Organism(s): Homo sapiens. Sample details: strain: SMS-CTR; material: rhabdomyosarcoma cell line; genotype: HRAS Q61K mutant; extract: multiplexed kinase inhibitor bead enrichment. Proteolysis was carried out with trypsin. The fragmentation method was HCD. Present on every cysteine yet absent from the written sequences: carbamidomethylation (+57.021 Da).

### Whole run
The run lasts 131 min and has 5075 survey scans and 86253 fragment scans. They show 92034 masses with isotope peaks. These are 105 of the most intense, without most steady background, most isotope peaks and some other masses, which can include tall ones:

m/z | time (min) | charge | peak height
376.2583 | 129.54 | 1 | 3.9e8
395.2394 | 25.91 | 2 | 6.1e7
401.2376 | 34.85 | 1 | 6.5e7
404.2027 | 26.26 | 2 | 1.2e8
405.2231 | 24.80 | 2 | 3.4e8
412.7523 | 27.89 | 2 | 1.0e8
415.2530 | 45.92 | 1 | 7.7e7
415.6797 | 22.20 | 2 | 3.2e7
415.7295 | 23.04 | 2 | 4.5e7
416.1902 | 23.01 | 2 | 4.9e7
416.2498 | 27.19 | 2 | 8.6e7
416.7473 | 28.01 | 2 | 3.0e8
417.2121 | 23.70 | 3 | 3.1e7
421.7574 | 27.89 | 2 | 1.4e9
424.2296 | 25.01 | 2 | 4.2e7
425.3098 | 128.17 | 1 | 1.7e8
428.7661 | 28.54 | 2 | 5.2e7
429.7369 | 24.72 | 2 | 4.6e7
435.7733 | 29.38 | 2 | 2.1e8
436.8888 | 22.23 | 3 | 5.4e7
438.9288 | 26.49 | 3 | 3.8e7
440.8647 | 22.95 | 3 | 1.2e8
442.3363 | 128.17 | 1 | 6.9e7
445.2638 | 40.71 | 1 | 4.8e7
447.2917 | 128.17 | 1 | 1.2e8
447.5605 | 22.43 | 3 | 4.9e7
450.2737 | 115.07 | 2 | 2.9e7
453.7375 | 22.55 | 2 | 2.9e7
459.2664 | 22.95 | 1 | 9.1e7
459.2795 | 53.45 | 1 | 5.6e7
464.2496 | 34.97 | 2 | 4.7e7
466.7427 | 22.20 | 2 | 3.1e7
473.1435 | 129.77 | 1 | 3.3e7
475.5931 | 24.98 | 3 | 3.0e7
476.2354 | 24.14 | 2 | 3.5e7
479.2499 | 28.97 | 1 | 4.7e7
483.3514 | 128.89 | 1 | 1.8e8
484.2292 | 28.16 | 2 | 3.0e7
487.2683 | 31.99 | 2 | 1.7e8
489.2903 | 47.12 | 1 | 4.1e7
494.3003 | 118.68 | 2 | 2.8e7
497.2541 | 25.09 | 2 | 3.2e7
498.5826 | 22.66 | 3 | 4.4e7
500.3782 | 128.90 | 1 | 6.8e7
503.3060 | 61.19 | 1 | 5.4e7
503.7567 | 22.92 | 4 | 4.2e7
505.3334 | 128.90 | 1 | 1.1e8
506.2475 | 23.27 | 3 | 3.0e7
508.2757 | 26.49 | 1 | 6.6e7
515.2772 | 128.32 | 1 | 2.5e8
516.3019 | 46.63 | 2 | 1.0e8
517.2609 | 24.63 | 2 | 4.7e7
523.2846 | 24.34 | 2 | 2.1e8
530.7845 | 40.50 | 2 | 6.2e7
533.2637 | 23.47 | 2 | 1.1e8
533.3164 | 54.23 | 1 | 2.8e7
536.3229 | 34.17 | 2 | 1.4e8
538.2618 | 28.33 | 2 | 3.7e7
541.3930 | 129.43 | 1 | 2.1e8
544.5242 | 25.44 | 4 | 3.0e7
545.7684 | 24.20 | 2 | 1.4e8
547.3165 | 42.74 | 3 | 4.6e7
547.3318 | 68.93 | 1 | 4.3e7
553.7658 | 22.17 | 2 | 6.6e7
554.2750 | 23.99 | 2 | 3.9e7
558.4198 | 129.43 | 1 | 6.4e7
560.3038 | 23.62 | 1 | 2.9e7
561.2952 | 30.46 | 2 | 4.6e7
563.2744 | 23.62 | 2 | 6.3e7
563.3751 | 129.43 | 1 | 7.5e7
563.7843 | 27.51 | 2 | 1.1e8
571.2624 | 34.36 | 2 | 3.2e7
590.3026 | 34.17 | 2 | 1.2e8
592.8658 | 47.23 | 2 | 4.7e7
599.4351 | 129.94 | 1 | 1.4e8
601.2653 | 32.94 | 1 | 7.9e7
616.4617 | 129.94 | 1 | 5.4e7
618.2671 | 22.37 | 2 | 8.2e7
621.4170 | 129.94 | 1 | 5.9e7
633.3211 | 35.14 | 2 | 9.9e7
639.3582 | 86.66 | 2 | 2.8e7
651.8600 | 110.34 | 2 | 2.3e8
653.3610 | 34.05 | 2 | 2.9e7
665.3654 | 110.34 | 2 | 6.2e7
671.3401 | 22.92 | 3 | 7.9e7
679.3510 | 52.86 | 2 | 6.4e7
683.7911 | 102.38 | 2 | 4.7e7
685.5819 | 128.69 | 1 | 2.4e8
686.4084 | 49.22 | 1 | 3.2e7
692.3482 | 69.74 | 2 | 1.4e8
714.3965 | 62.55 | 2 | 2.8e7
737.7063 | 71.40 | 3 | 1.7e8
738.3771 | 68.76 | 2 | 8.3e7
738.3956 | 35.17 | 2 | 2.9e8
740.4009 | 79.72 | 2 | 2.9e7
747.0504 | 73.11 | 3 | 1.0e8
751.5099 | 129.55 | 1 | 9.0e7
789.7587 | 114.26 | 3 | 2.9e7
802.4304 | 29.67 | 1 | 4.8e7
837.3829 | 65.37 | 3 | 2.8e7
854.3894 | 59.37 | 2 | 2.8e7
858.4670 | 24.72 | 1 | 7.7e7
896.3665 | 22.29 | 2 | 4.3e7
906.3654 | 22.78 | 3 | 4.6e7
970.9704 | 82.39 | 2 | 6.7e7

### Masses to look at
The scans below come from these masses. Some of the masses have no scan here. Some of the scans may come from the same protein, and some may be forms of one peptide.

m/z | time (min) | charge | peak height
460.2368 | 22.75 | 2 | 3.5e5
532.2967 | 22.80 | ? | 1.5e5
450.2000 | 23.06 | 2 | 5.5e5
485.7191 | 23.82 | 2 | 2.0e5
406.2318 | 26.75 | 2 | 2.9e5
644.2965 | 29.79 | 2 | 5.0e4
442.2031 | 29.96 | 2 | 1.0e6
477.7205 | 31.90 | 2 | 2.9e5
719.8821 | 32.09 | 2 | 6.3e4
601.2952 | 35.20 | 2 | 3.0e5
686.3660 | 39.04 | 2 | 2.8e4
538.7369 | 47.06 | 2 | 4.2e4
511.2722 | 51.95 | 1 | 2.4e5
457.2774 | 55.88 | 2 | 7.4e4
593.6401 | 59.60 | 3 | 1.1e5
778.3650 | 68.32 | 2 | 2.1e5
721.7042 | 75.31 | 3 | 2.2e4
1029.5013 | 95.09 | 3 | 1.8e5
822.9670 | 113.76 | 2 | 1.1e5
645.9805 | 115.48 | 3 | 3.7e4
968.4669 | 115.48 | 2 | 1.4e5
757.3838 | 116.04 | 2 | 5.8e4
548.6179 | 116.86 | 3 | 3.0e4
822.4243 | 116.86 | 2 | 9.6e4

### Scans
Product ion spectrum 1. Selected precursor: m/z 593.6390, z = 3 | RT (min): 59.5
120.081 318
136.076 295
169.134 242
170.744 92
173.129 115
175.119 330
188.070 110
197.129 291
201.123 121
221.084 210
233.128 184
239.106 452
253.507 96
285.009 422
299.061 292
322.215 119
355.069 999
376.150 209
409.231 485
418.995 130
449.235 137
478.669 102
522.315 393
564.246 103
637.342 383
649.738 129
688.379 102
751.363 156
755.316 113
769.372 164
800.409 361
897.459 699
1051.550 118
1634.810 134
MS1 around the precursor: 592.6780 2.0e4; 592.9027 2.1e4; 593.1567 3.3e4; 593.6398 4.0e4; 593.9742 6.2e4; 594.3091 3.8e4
Rank 1: PVINEESLPYDIPHR
Confidence: firm, 99%
What each peak is:
136.076,imm Y
169.134,a2
173.129,internal SL-CO
175.119,y1
197.129,b2
201.123,internal SL
376.150,internal PYD
409.231,y3
449.235,y7++
522.315,y4
637.342,y5
751.363,b7-H2O
769.372,b7
800.409,y6
897.459,y7

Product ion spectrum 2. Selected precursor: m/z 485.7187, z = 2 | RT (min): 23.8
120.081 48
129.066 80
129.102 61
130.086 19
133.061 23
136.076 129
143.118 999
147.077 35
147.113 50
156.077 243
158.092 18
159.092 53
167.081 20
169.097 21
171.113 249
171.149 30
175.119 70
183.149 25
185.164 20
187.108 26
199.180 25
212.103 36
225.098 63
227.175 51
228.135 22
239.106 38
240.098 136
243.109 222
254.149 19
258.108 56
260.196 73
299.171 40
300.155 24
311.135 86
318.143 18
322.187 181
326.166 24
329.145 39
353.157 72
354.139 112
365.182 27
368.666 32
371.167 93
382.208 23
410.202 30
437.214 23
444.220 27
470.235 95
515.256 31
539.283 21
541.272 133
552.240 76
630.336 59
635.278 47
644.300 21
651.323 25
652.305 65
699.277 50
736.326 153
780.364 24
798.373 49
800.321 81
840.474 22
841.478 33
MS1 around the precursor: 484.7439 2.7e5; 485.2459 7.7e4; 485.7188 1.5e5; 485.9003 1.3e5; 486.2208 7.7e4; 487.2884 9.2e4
Rank 1: AVTM(ox)DDFR
Confidence: firm, 99%
What each peak is:
120.081,imm F
143.118,a2
158.092,y1-NH3
171.113,b2
175.119,y1
254.149,b3-H2O
322.187,y2
437.214,y3
552.240,y4
635.278,y5-CH4SO
699.277,y5
736.326,y6-CH4SO
800.321,y6

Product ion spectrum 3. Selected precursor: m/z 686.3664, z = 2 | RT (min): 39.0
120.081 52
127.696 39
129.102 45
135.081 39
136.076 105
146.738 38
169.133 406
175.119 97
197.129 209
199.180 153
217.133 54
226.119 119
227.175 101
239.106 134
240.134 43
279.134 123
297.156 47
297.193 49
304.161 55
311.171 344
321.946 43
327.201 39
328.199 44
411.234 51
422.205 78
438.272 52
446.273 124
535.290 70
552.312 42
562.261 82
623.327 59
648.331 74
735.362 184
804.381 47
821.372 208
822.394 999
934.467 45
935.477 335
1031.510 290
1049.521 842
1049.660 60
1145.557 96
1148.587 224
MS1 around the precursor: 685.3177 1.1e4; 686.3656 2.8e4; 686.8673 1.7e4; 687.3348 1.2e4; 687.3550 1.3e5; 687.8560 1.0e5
Rank 1: IINPLSTAGNSER
Confidence: firm, 99%
What each peak is:
175.119,y1
199.180,a2
227.175,b2
304.161,y2
438.272,b4
562.261,y5
821.372,y8
934.467,y9
1031.510,y10
1145.557,y11

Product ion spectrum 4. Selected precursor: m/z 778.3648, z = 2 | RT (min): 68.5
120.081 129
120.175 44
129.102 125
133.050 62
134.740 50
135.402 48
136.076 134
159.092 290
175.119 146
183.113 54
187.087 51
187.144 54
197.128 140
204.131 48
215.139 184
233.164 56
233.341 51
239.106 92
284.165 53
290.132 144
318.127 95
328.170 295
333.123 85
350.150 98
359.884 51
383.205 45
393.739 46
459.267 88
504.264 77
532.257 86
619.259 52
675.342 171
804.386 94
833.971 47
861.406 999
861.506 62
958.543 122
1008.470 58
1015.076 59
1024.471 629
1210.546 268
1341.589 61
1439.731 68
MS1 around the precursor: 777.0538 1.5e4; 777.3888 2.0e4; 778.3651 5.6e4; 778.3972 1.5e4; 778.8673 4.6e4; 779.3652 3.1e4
Rank 1: LTMW(ox)FGESEANVR
Confidence: firm, 99%
What each peak is:
120.081,imm F
159.092,imm W
175.119,y1
187.144,a2
197.128,b2-H2O
215.139,b2
328.170,b3-H2O
350.150,internal W(ox)F
459.267,y4
675.342,y6
804.386,y7
861.406,y8
1008.470,y9
1210.546,y10
1341.589,y11

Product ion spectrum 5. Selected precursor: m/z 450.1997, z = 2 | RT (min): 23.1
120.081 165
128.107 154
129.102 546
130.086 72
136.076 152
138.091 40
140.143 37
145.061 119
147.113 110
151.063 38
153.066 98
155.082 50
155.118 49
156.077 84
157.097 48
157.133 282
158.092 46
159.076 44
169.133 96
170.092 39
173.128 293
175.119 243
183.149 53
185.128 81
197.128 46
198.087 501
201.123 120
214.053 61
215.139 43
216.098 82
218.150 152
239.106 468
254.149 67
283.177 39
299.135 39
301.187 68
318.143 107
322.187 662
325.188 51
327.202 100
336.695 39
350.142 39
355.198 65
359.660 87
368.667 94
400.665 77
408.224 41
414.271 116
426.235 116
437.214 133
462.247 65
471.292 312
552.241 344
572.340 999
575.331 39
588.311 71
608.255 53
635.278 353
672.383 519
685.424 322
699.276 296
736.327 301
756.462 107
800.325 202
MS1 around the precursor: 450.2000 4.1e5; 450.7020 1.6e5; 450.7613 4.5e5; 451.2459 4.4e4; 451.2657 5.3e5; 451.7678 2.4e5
Against scan 2, this peptide measures about 71.04 Da lighter. Shared peaks include that scan's y1, y2, y3, y4, y5 and y6.
Rank 1: VTM(ox)DDFR
Confidence: firm, 99%
What each peak is:
120.081,imm F
158.092,y1-NH3
173.128,a2
175.119,y1
201.123,b2
318.143,y5-CH4SO++
322.187,y2
350.142,y5++
368.667,y6-CH4SO++
400.665,y6++
437.214,y3
552.241,y4
635.278,y5-CH4SO
699.276,y5
736.327,y6-CH4SO
800.325,y6

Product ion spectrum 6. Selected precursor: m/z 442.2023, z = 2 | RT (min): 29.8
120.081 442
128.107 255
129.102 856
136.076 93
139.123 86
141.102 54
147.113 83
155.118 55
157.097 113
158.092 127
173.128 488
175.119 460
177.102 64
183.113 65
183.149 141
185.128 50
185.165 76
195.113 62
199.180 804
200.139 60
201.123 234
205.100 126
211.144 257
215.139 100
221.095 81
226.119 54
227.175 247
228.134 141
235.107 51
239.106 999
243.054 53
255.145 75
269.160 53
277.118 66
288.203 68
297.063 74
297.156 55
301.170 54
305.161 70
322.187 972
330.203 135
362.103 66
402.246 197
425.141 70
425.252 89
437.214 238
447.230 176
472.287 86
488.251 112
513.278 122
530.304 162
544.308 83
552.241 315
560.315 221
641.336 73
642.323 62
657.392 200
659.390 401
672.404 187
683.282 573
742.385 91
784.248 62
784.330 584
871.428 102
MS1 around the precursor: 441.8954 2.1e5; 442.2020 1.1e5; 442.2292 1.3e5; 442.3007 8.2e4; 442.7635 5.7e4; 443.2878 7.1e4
Relative to scan 5, this peptide measures about 15.99 Da lighter. Shared peaks include that scan's b2, y1, y2, y3 and y4. Shifted by that mass: that scan's y5 to 683.282, y6 to 784.330.
Rank 1: VTMDDFR
Confidence: firm, 99%
What each peak is:
120.081,imm F
158.092,y1-NH3
173.128,a2
175.119,y1
183.113,b2-H2O
201.123,b2
305.161,y2-NH3
322.187,y2
362.103,internal MDD
437.214,y3
552.241,y4
683.282,y5
784.330,y6

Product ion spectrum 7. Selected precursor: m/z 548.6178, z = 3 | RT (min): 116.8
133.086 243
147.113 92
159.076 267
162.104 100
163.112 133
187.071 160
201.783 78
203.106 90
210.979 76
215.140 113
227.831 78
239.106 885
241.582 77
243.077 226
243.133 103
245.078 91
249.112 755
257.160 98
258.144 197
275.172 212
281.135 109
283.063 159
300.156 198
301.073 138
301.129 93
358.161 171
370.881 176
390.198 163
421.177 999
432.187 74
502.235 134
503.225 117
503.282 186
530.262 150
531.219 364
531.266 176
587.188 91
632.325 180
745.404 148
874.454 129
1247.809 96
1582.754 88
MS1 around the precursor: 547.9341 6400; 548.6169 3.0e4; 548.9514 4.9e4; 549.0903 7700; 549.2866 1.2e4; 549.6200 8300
Rank 1: DALIDELELELDQK
Confidence: firm, 99%
What each peak is:
147.113,y1
159.076,a2
187.071,b2
257.160,y2-H2O
258.144,y2-NH3
275.172,y2
300.156,b3
358.161,internal IDE
390.198,y3
503.282,y4
632.325,y5
745.404,y6
874.454,y7

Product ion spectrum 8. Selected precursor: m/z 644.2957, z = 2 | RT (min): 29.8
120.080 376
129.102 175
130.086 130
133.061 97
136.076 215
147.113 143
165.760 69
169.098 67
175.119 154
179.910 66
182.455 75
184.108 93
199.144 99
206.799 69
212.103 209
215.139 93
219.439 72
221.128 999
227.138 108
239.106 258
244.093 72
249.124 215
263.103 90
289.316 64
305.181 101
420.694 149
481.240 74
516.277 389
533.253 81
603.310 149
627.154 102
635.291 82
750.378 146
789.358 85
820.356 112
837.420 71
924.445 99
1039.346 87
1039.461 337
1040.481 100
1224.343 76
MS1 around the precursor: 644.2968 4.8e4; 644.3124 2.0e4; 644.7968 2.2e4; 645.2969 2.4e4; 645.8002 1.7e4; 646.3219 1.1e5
Rank 1: TFDSSFSPNTGK
Confidence: firm, 99%
What each peak is:
120.080,imm F
129.102,y1-H2O
130.086,y1-NH3
147.113,y1
184.108,internal PN-CO
212.103,internal PN
221.128,a2
249.124,b2
263.103,internal FD
305.181,y3
516.277,y5
603.310,y6
635.291,precursor-H2O++
750.378,y7
837.420,y8
924.445,y9
1039.461,y10

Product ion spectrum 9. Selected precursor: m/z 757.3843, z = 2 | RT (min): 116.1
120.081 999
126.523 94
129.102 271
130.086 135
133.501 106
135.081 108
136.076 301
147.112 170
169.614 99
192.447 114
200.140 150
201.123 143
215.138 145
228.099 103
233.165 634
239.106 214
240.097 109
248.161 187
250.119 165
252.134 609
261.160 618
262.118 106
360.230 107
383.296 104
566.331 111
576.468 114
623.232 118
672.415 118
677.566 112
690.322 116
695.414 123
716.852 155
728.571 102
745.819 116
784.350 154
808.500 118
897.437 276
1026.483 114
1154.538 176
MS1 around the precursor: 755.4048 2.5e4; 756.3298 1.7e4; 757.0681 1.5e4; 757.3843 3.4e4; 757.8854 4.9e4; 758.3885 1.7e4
Rank 1: LFVEQLEEFMTK
Confidence: firm, 99%
What each peak is:
120.081,imm F
129.102,y1-H2O
130.086,y1-NH3
147.112,y1
233.165,a2
248.161,y2
261.160,b2
360.230,b3
784.350,y6
897.437,y7
1154.538,y9

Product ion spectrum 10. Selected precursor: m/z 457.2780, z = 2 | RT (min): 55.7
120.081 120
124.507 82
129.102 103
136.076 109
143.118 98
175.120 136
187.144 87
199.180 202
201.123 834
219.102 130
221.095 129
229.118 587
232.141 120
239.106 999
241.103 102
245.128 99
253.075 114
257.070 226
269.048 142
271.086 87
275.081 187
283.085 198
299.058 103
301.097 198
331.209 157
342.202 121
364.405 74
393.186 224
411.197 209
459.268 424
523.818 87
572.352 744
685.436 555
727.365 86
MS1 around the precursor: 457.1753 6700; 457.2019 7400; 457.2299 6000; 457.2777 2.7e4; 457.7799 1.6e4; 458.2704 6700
Rank 1: DLLLQVGR
Confidence: firm, 99%
What each peak is:
175.120,y1
201.123,a2
229.118,b2
232.141,y2
331.209,y3
342.202,b3
459.268,y4
572.352,y5
685.436,y6

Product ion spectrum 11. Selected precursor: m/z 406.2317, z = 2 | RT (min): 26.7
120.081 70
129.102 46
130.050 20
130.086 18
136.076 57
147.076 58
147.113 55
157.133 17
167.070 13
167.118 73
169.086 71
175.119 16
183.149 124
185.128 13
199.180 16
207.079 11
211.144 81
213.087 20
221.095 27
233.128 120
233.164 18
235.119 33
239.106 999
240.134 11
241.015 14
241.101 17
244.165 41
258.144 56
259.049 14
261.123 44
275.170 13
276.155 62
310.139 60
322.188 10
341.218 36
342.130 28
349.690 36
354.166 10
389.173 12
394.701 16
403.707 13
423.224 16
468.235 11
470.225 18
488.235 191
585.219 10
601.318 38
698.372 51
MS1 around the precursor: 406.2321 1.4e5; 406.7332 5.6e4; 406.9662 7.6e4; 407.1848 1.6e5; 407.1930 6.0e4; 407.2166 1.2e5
Rank 1: IPLPDEK
Confidence: firm, 98%
What each peak is:
129.102,y1-H2O
130.086,y1-NH3
147.113,y1
183.149,a2
211.144,b2
258.144,y2-H2O
276.155,y2
342.130,internal PDE
349.690,y6++
423.224,internal PLPD
470.225,y4-H2O
488.235,y4
601.318,y5
698.372,y6

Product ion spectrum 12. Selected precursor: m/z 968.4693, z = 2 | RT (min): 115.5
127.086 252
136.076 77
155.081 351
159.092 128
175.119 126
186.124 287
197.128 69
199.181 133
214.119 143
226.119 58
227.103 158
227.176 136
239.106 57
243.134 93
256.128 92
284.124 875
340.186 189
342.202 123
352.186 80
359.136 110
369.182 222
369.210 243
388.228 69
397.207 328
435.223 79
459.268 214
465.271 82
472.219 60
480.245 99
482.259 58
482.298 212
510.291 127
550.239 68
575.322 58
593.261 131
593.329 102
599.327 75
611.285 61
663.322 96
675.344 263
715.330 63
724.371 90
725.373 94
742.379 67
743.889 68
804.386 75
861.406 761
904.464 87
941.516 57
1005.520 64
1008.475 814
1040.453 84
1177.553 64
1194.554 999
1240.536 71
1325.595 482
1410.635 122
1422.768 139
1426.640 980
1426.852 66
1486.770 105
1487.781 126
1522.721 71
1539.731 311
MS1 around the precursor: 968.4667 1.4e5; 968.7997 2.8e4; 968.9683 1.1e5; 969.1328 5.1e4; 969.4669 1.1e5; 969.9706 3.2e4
Compared with scan 4, the neutral mass is about 380.21 Da heavier. The peaks in common include that scan's y1, y4, y6, y7, y8 and y9.
Rank 1: GPELLTMWFGESEANVR
Confidence: firm, 99%
What each peak is:
127.086,a2
155.081,b2
159.092,imm W
175.119,y1
186.124,internal NV-CO
199.181,internal LL-CO
214.119,internal NV
227.103,internal PE
227.176,internal LL
243.134,internal EL
256.128,a3
284.124,b3
340.186,internal PEL
388.228,y3
397.207,b4
459.268,y4
482.298,a5
510.291,b5
593.329,b6-H2O
675.344,y6
724.371,b7-H2O
742.379,b7
804.386,y7
861.406,y8
1008.475,y9
1194.554,y10
1325.595,y11
1426.640,y12
1539.731,y13

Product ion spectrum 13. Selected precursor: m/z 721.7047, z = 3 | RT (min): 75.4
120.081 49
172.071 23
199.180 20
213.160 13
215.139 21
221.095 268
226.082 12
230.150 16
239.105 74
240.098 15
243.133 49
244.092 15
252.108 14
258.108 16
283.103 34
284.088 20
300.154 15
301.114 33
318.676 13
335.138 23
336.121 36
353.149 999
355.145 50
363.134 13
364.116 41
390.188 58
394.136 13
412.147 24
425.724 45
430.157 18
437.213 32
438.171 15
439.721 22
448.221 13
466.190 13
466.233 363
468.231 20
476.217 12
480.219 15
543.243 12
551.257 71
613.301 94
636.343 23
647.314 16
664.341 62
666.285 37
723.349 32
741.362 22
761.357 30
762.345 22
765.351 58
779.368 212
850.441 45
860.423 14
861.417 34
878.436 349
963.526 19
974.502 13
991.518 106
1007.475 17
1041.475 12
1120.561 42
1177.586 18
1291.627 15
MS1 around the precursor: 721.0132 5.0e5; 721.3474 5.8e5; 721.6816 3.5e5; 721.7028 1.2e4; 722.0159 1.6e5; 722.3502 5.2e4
Rank 1: no confident match

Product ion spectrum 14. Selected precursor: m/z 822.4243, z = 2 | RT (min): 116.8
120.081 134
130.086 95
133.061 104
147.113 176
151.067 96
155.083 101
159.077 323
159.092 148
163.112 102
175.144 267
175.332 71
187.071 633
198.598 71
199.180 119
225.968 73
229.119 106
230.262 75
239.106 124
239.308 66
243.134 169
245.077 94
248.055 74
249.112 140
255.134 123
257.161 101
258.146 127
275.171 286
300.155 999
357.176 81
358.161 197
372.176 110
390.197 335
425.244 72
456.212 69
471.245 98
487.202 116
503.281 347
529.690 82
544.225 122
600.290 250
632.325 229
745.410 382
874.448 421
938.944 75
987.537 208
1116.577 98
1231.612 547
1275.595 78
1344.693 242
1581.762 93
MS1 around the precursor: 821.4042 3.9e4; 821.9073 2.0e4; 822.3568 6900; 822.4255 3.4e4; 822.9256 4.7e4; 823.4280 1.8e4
Same neutral mass as scan 7, in a different charge state and at about the same time. Shared peaks include scan 7's b3, y1, y2, y3, y4, y5, y6 and y7.
Rank 1: DALIDELELELDQK
Confidence: firm, 99%
What each peak is:
130.086,y1-NH3
147.113,y1
159.077,a2
187.071,b2
229.119,internal ID
243.134,internal EL
245.077,internal DE
257.161,y2-H2O
258.146,y2-NH3
275.171,y2
300.155,b3
357.176,internal LDQ
358.161,internal IDE
372.176,internal ELE
390.197,y3
471.245,internal LIDE
487.202,internal DELE
503.281,y4
632.325,y5
745.410,y6
874.448,y7
987.537,y8
1116.577,y9
1231.612,y10
1344.693,y11

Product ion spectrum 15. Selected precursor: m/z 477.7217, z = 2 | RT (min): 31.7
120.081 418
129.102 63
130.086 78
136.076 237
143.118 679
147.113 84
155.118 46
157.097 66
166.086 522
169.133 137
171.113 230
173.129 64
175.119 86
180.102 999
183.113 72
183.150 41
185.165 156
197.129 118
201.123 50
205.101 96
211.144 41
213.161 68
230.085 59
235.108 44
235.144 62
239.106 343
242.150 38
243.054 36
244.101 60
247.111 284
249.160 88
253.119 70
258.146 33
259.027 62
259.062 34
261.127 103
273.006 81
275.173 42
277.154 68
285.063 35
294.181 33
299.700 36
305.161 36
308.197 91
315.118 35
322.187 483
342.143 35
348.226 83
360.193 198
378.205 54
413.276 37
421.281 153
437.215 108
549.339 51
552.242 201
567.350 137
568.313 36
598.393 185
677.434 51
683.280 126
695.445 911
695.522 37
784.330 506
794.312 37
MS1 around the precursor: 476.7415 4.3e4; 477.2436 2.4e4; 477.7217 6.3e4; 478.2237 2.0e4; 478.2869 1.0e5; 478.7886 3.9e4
Against scan 2, the neutral mass is about 15.99 Da lighter. The peaks in common include that scan's b2, y1, y2, y3 and y4. Moved by the same mass: that scan's y5 to 683.280, y6 to 784.330.
Rank 1: AVTMDDFR
Confidence: firm, 99%
What each peak is:
120.081,imm F
143.118,a2
171.113,b2
175.119,y1
305.161,y2-NH3
322.187,y2
342.143,y5++
437.215,y3
552.242,y4
683.280,y5
784.330,y6

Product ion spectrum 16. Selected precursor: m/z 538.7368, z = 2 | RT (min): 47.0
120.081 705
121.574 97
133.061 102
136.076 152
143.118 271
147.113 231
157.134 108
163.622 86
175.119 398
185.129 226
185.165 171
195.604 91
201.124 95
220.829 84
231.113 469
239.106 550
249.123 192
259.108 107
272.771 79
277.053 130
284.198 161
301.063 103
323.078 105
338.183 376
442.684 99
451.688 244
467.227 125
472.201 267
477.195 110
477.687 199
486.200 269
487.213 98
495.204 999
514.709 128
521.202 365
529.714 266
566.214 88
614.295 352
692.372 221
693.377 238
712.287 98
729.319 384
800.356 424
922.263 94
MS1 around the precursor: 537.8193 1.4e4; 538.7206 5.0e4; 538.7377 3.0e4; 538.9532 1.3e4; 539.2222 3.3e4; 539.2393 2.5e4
Rank 1: EFADFEYR
Confidence: firm, 98%
What each peak is:
120.081,imm F
136.076,imm Y
175.119,y1
249.123,a2
259.108,b2-H2O
338.183,y2
467.227,y3
614.295,y4
712.287,y5-NH3
729.319,y5
800.356,y6

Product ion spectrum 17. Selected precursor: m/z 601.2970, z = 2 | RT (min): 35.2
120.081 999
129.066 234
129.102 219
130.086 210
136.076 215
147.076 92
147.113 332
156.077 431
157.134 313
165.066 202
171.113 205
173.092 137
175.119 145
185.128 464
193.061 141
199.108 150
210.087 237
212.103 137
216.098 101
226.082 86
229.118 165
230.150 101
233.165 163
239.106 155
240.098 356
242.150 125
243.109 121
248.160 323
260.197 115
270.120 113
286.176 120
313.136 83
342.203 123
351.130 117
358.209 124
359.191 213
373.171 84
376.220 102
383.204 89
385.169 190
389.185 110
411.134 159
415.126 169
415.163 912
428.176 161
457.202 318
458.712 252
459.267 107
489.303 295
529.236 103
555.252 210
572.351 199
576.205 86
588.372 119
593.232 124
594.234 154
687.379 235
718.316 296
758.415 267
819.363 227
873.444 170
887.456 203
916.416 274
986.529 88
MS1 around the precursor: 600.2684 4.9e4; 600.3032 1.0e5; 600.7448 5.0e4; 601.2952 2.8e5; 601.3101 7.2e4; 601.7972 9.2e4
Rank 1: LATPTYGDLNH
Confidence: firm, 99%
What each peak is:
136.076,imm Y
156.077,y1
157.134,a2
185.128,b2
270.120,y2
286.176,b3
383.204,y3
458.712,y8++
555.252,y5
718.316,y6
819.363,y7
916.416,y8

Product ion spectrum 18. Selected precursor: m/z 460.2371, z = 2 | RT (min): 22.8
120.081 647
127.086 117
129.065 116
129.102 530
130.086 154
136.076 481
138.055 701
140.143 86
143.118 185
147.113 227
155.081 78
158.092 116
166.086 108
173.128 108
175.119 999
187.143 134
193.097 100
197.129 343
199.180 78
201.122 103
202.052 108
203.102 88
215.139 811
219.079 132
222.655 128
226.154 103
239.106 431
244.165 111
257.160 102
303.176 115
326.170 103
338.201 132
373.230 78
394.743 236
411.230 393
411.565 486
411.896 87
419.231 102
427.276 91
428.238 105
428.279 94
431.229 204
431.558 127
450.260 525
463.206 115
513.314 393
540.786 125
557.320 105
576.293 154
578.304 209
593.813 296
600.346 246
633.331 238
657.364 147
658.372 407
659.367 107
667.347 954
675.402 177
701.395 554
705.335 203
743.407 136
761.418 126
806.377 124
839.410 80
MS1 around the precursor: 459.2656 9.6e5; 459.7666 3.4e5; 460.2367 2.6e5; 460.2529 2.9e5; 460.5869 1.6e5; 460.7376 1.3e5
Rank 1: LTEICQR
Confidence: firm, 99%
What each peak is:
158.092,y1-NH3
175.119,y1
187.143,a2
197.129,b2-H2O
215.139,b2
303.176,y2
326.170,b3-H2O
463.206,y3
576.293,y4
705.335,y5
806.377,y6

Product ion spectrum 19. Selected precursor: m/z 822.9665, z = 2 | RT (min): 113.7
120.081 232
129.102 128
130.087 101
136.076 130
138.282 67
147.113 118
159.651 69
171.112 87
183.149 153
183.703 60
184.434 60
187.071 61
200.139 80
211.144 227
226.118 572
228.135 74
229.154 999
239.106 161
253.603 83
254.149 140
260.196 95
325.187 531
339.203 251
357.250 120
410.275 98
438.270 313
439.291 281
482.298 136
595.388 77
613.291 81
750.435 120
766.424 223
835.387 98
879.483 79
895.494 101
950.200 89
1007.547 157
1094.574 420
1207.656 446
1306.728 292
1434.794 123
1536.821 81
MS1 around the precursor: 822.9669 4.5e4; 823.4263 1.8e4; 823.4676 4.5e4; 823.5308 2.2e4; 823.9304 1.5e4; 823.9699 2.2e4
Rank 1: IPQVLSQEFTELLK
Confidence: firm, 99%
What each peak is:
120.081,imm F
129.102,y1-H2O
130.087,y1-NH3
147.113,y1
183.149,a2
200.139,internal QV-CO
211.144,b2
226.118,internal PQ
228.135,internal QV
260.196,y2
325.187,internal PQV
339.203,b3
410.275,a4
438.270,b4
750.435,y6
766.424,y13++
879.483,y7
895.494,b8
1007.547,y8
1094.574,y9
1207.656,y10
1306.728,y11
1434.794,y12

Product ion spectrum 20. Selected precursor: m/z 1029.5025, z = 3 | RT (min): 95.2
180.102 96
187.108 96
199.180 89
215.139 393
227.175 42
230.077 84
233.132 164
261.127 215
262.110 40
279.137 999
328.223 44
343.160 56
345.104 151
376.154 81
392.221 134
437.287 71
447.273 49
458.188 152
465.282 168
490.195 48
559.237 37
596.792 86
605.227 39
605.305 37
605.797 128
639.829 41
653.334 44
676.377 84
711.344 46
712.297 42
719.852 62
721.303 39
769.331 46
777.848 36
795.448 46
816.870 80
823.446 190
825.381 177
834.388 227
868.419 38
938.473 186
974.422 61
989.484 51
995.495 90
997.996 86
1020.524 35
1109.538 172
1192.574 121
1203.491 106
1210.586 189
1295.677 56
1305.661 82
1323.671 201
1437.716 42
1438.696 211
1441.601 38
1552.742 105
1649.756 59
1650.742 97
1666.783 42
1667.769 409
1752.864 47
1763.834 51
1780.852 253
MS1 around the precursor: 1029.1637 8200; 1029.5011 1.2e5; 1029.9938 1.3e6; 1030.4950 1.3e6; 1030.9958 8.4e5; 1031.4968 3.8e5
Rank 1: GEKGDQGIPGVP(ox)GLDNCAQCFLSLERPR
Confidence: speculative, 10%
Other candidates: GEKGDQGIP(ox)GVPGLDNCAQCFLSLERPR, speculative, 10%; GEKGDQGIPGVPGLDNCAQCFLSLERP(ox)R, speculative, 5%; another sequence or form, fair, 75%
Too few site-determining ions to place the modification firmly.
What each peak is, assuming the first:
653.334,y10++
1020.524,b11-H2O
1305.661,y10
1763.834,b18-H2O

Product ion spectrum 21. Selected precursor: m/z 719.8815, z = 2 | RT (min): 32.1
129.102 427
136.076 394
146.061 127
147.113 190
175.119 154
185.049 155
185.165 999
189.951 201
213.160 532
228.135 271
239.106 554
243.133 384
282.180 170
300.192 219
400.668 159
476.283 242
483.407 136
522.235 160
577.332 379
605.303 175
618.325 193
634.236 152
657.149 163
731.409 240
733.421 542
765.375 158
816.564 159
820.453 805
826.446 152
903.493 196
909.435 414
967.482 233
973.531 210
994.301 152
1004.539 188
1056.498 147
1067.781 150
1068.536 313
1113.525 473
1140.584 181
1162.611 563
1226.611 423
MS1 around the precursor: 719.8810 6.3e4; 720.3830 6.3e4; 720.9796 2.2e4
Rank 1: LVSATM(ox)SGVTTSLR
Confidence: firm, 99%
What each peak is:
175.119,y1
185.165,a2
213.160,b2
282.180,b3-H2O
300.192,b3
476.283,y4
577.332,y5
733.421,y7
820.453,y8
903.493,y9-CH4SO
967.482,y9
1004.539,y10-CH4SO
1068.536,y10
1162.611,y12-CH4SO
1226.611,y12

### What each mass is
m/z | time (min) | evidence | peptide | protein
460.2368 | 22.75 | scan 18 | LTEICQR | VCP (or a close relative)
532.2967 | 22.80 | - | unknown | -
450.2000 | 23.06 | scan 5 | VTM(ox)DDFR | VCP
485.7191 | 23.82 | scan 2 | AVTM(ox)DDFR | VCP
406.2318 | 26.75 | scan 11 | IPLPDEK | VCP
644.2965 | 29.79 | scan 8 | TFDSSFSPNTGK | VDAC1
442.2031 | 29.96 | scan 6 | VTMDDFR | VCP
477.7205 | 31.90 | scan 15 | AVTMDDFR | VCP
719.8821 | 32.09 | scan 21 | LVSATM(ox)SGVTTSLR | TUBB3 (or a close relative)
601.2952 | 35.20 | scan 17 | LATPTYGDLNH | TUBB3
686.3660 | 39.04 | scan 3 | IINPLSTAGNSER | RIPK2
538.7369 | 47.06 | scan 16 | EFADFEYR | LSM14A
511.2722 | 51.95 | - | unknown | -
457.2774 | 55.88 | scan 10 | DLLLQVGR | WEE1
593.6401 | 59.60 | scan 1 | PVINEESLPYDIPHR | RIPK2
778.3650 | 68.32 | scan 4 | LTMW(ox)FGESEANVR | VCP
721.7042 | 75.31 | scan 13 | unknown | -
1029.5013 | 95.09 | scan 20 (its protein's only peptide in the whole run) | GEKGDQGIPGVP(ox)GLDNCAQCFLSLERPR (only a guess) | COL16A1, if the peptide is right (rests on one peptide)
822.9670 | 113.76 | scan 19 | IPQVLSQEFTELLK | WEE1
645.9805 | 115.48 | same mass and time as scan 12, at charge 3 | GPELLTMWFGESEANVR | VCP
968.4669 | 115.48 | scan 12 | GPELLTMWFGESEANVR | VCP
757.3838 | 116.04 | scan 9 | LFVEQLEEFMTK | COG3
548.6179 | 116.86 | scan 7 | DALIDELELELDQK | PRKG1
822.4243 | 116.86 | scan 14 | DALIDELELELDQK | PRKG1

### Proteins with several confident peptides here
- Scans 1 and 3: 2 peptides of Receptor-interacting serine/threonine-protein kinase 2 (RIPK2, O43353). These scans cover residues 248-262 and 418-430 of its 540 residues.
- Scans 2, 4, 5, 6, 11, 12, 15 and 18: 6 peptides of Transitional endoplasmic reticulum ATPase (VCP, P55072). These scans cover residues 446-453, 544-560, 645-651 and 687-693 of its 806 residues. 1 of the peptides could also come from a close relative.
- Scans 10 and 19: 2 peptides of Wee1-like protein kinase (WEE1, P30291). These scans cover residues 405-412 and 534-547 of its 646 residues.
- Scans 17 and 21: 2 peptides of Tubulin beta-3 chain (TUBB3, Q13509). These scans cover residues 217-241 of its 450 residues. 1 of the peptides could also come from a close relative.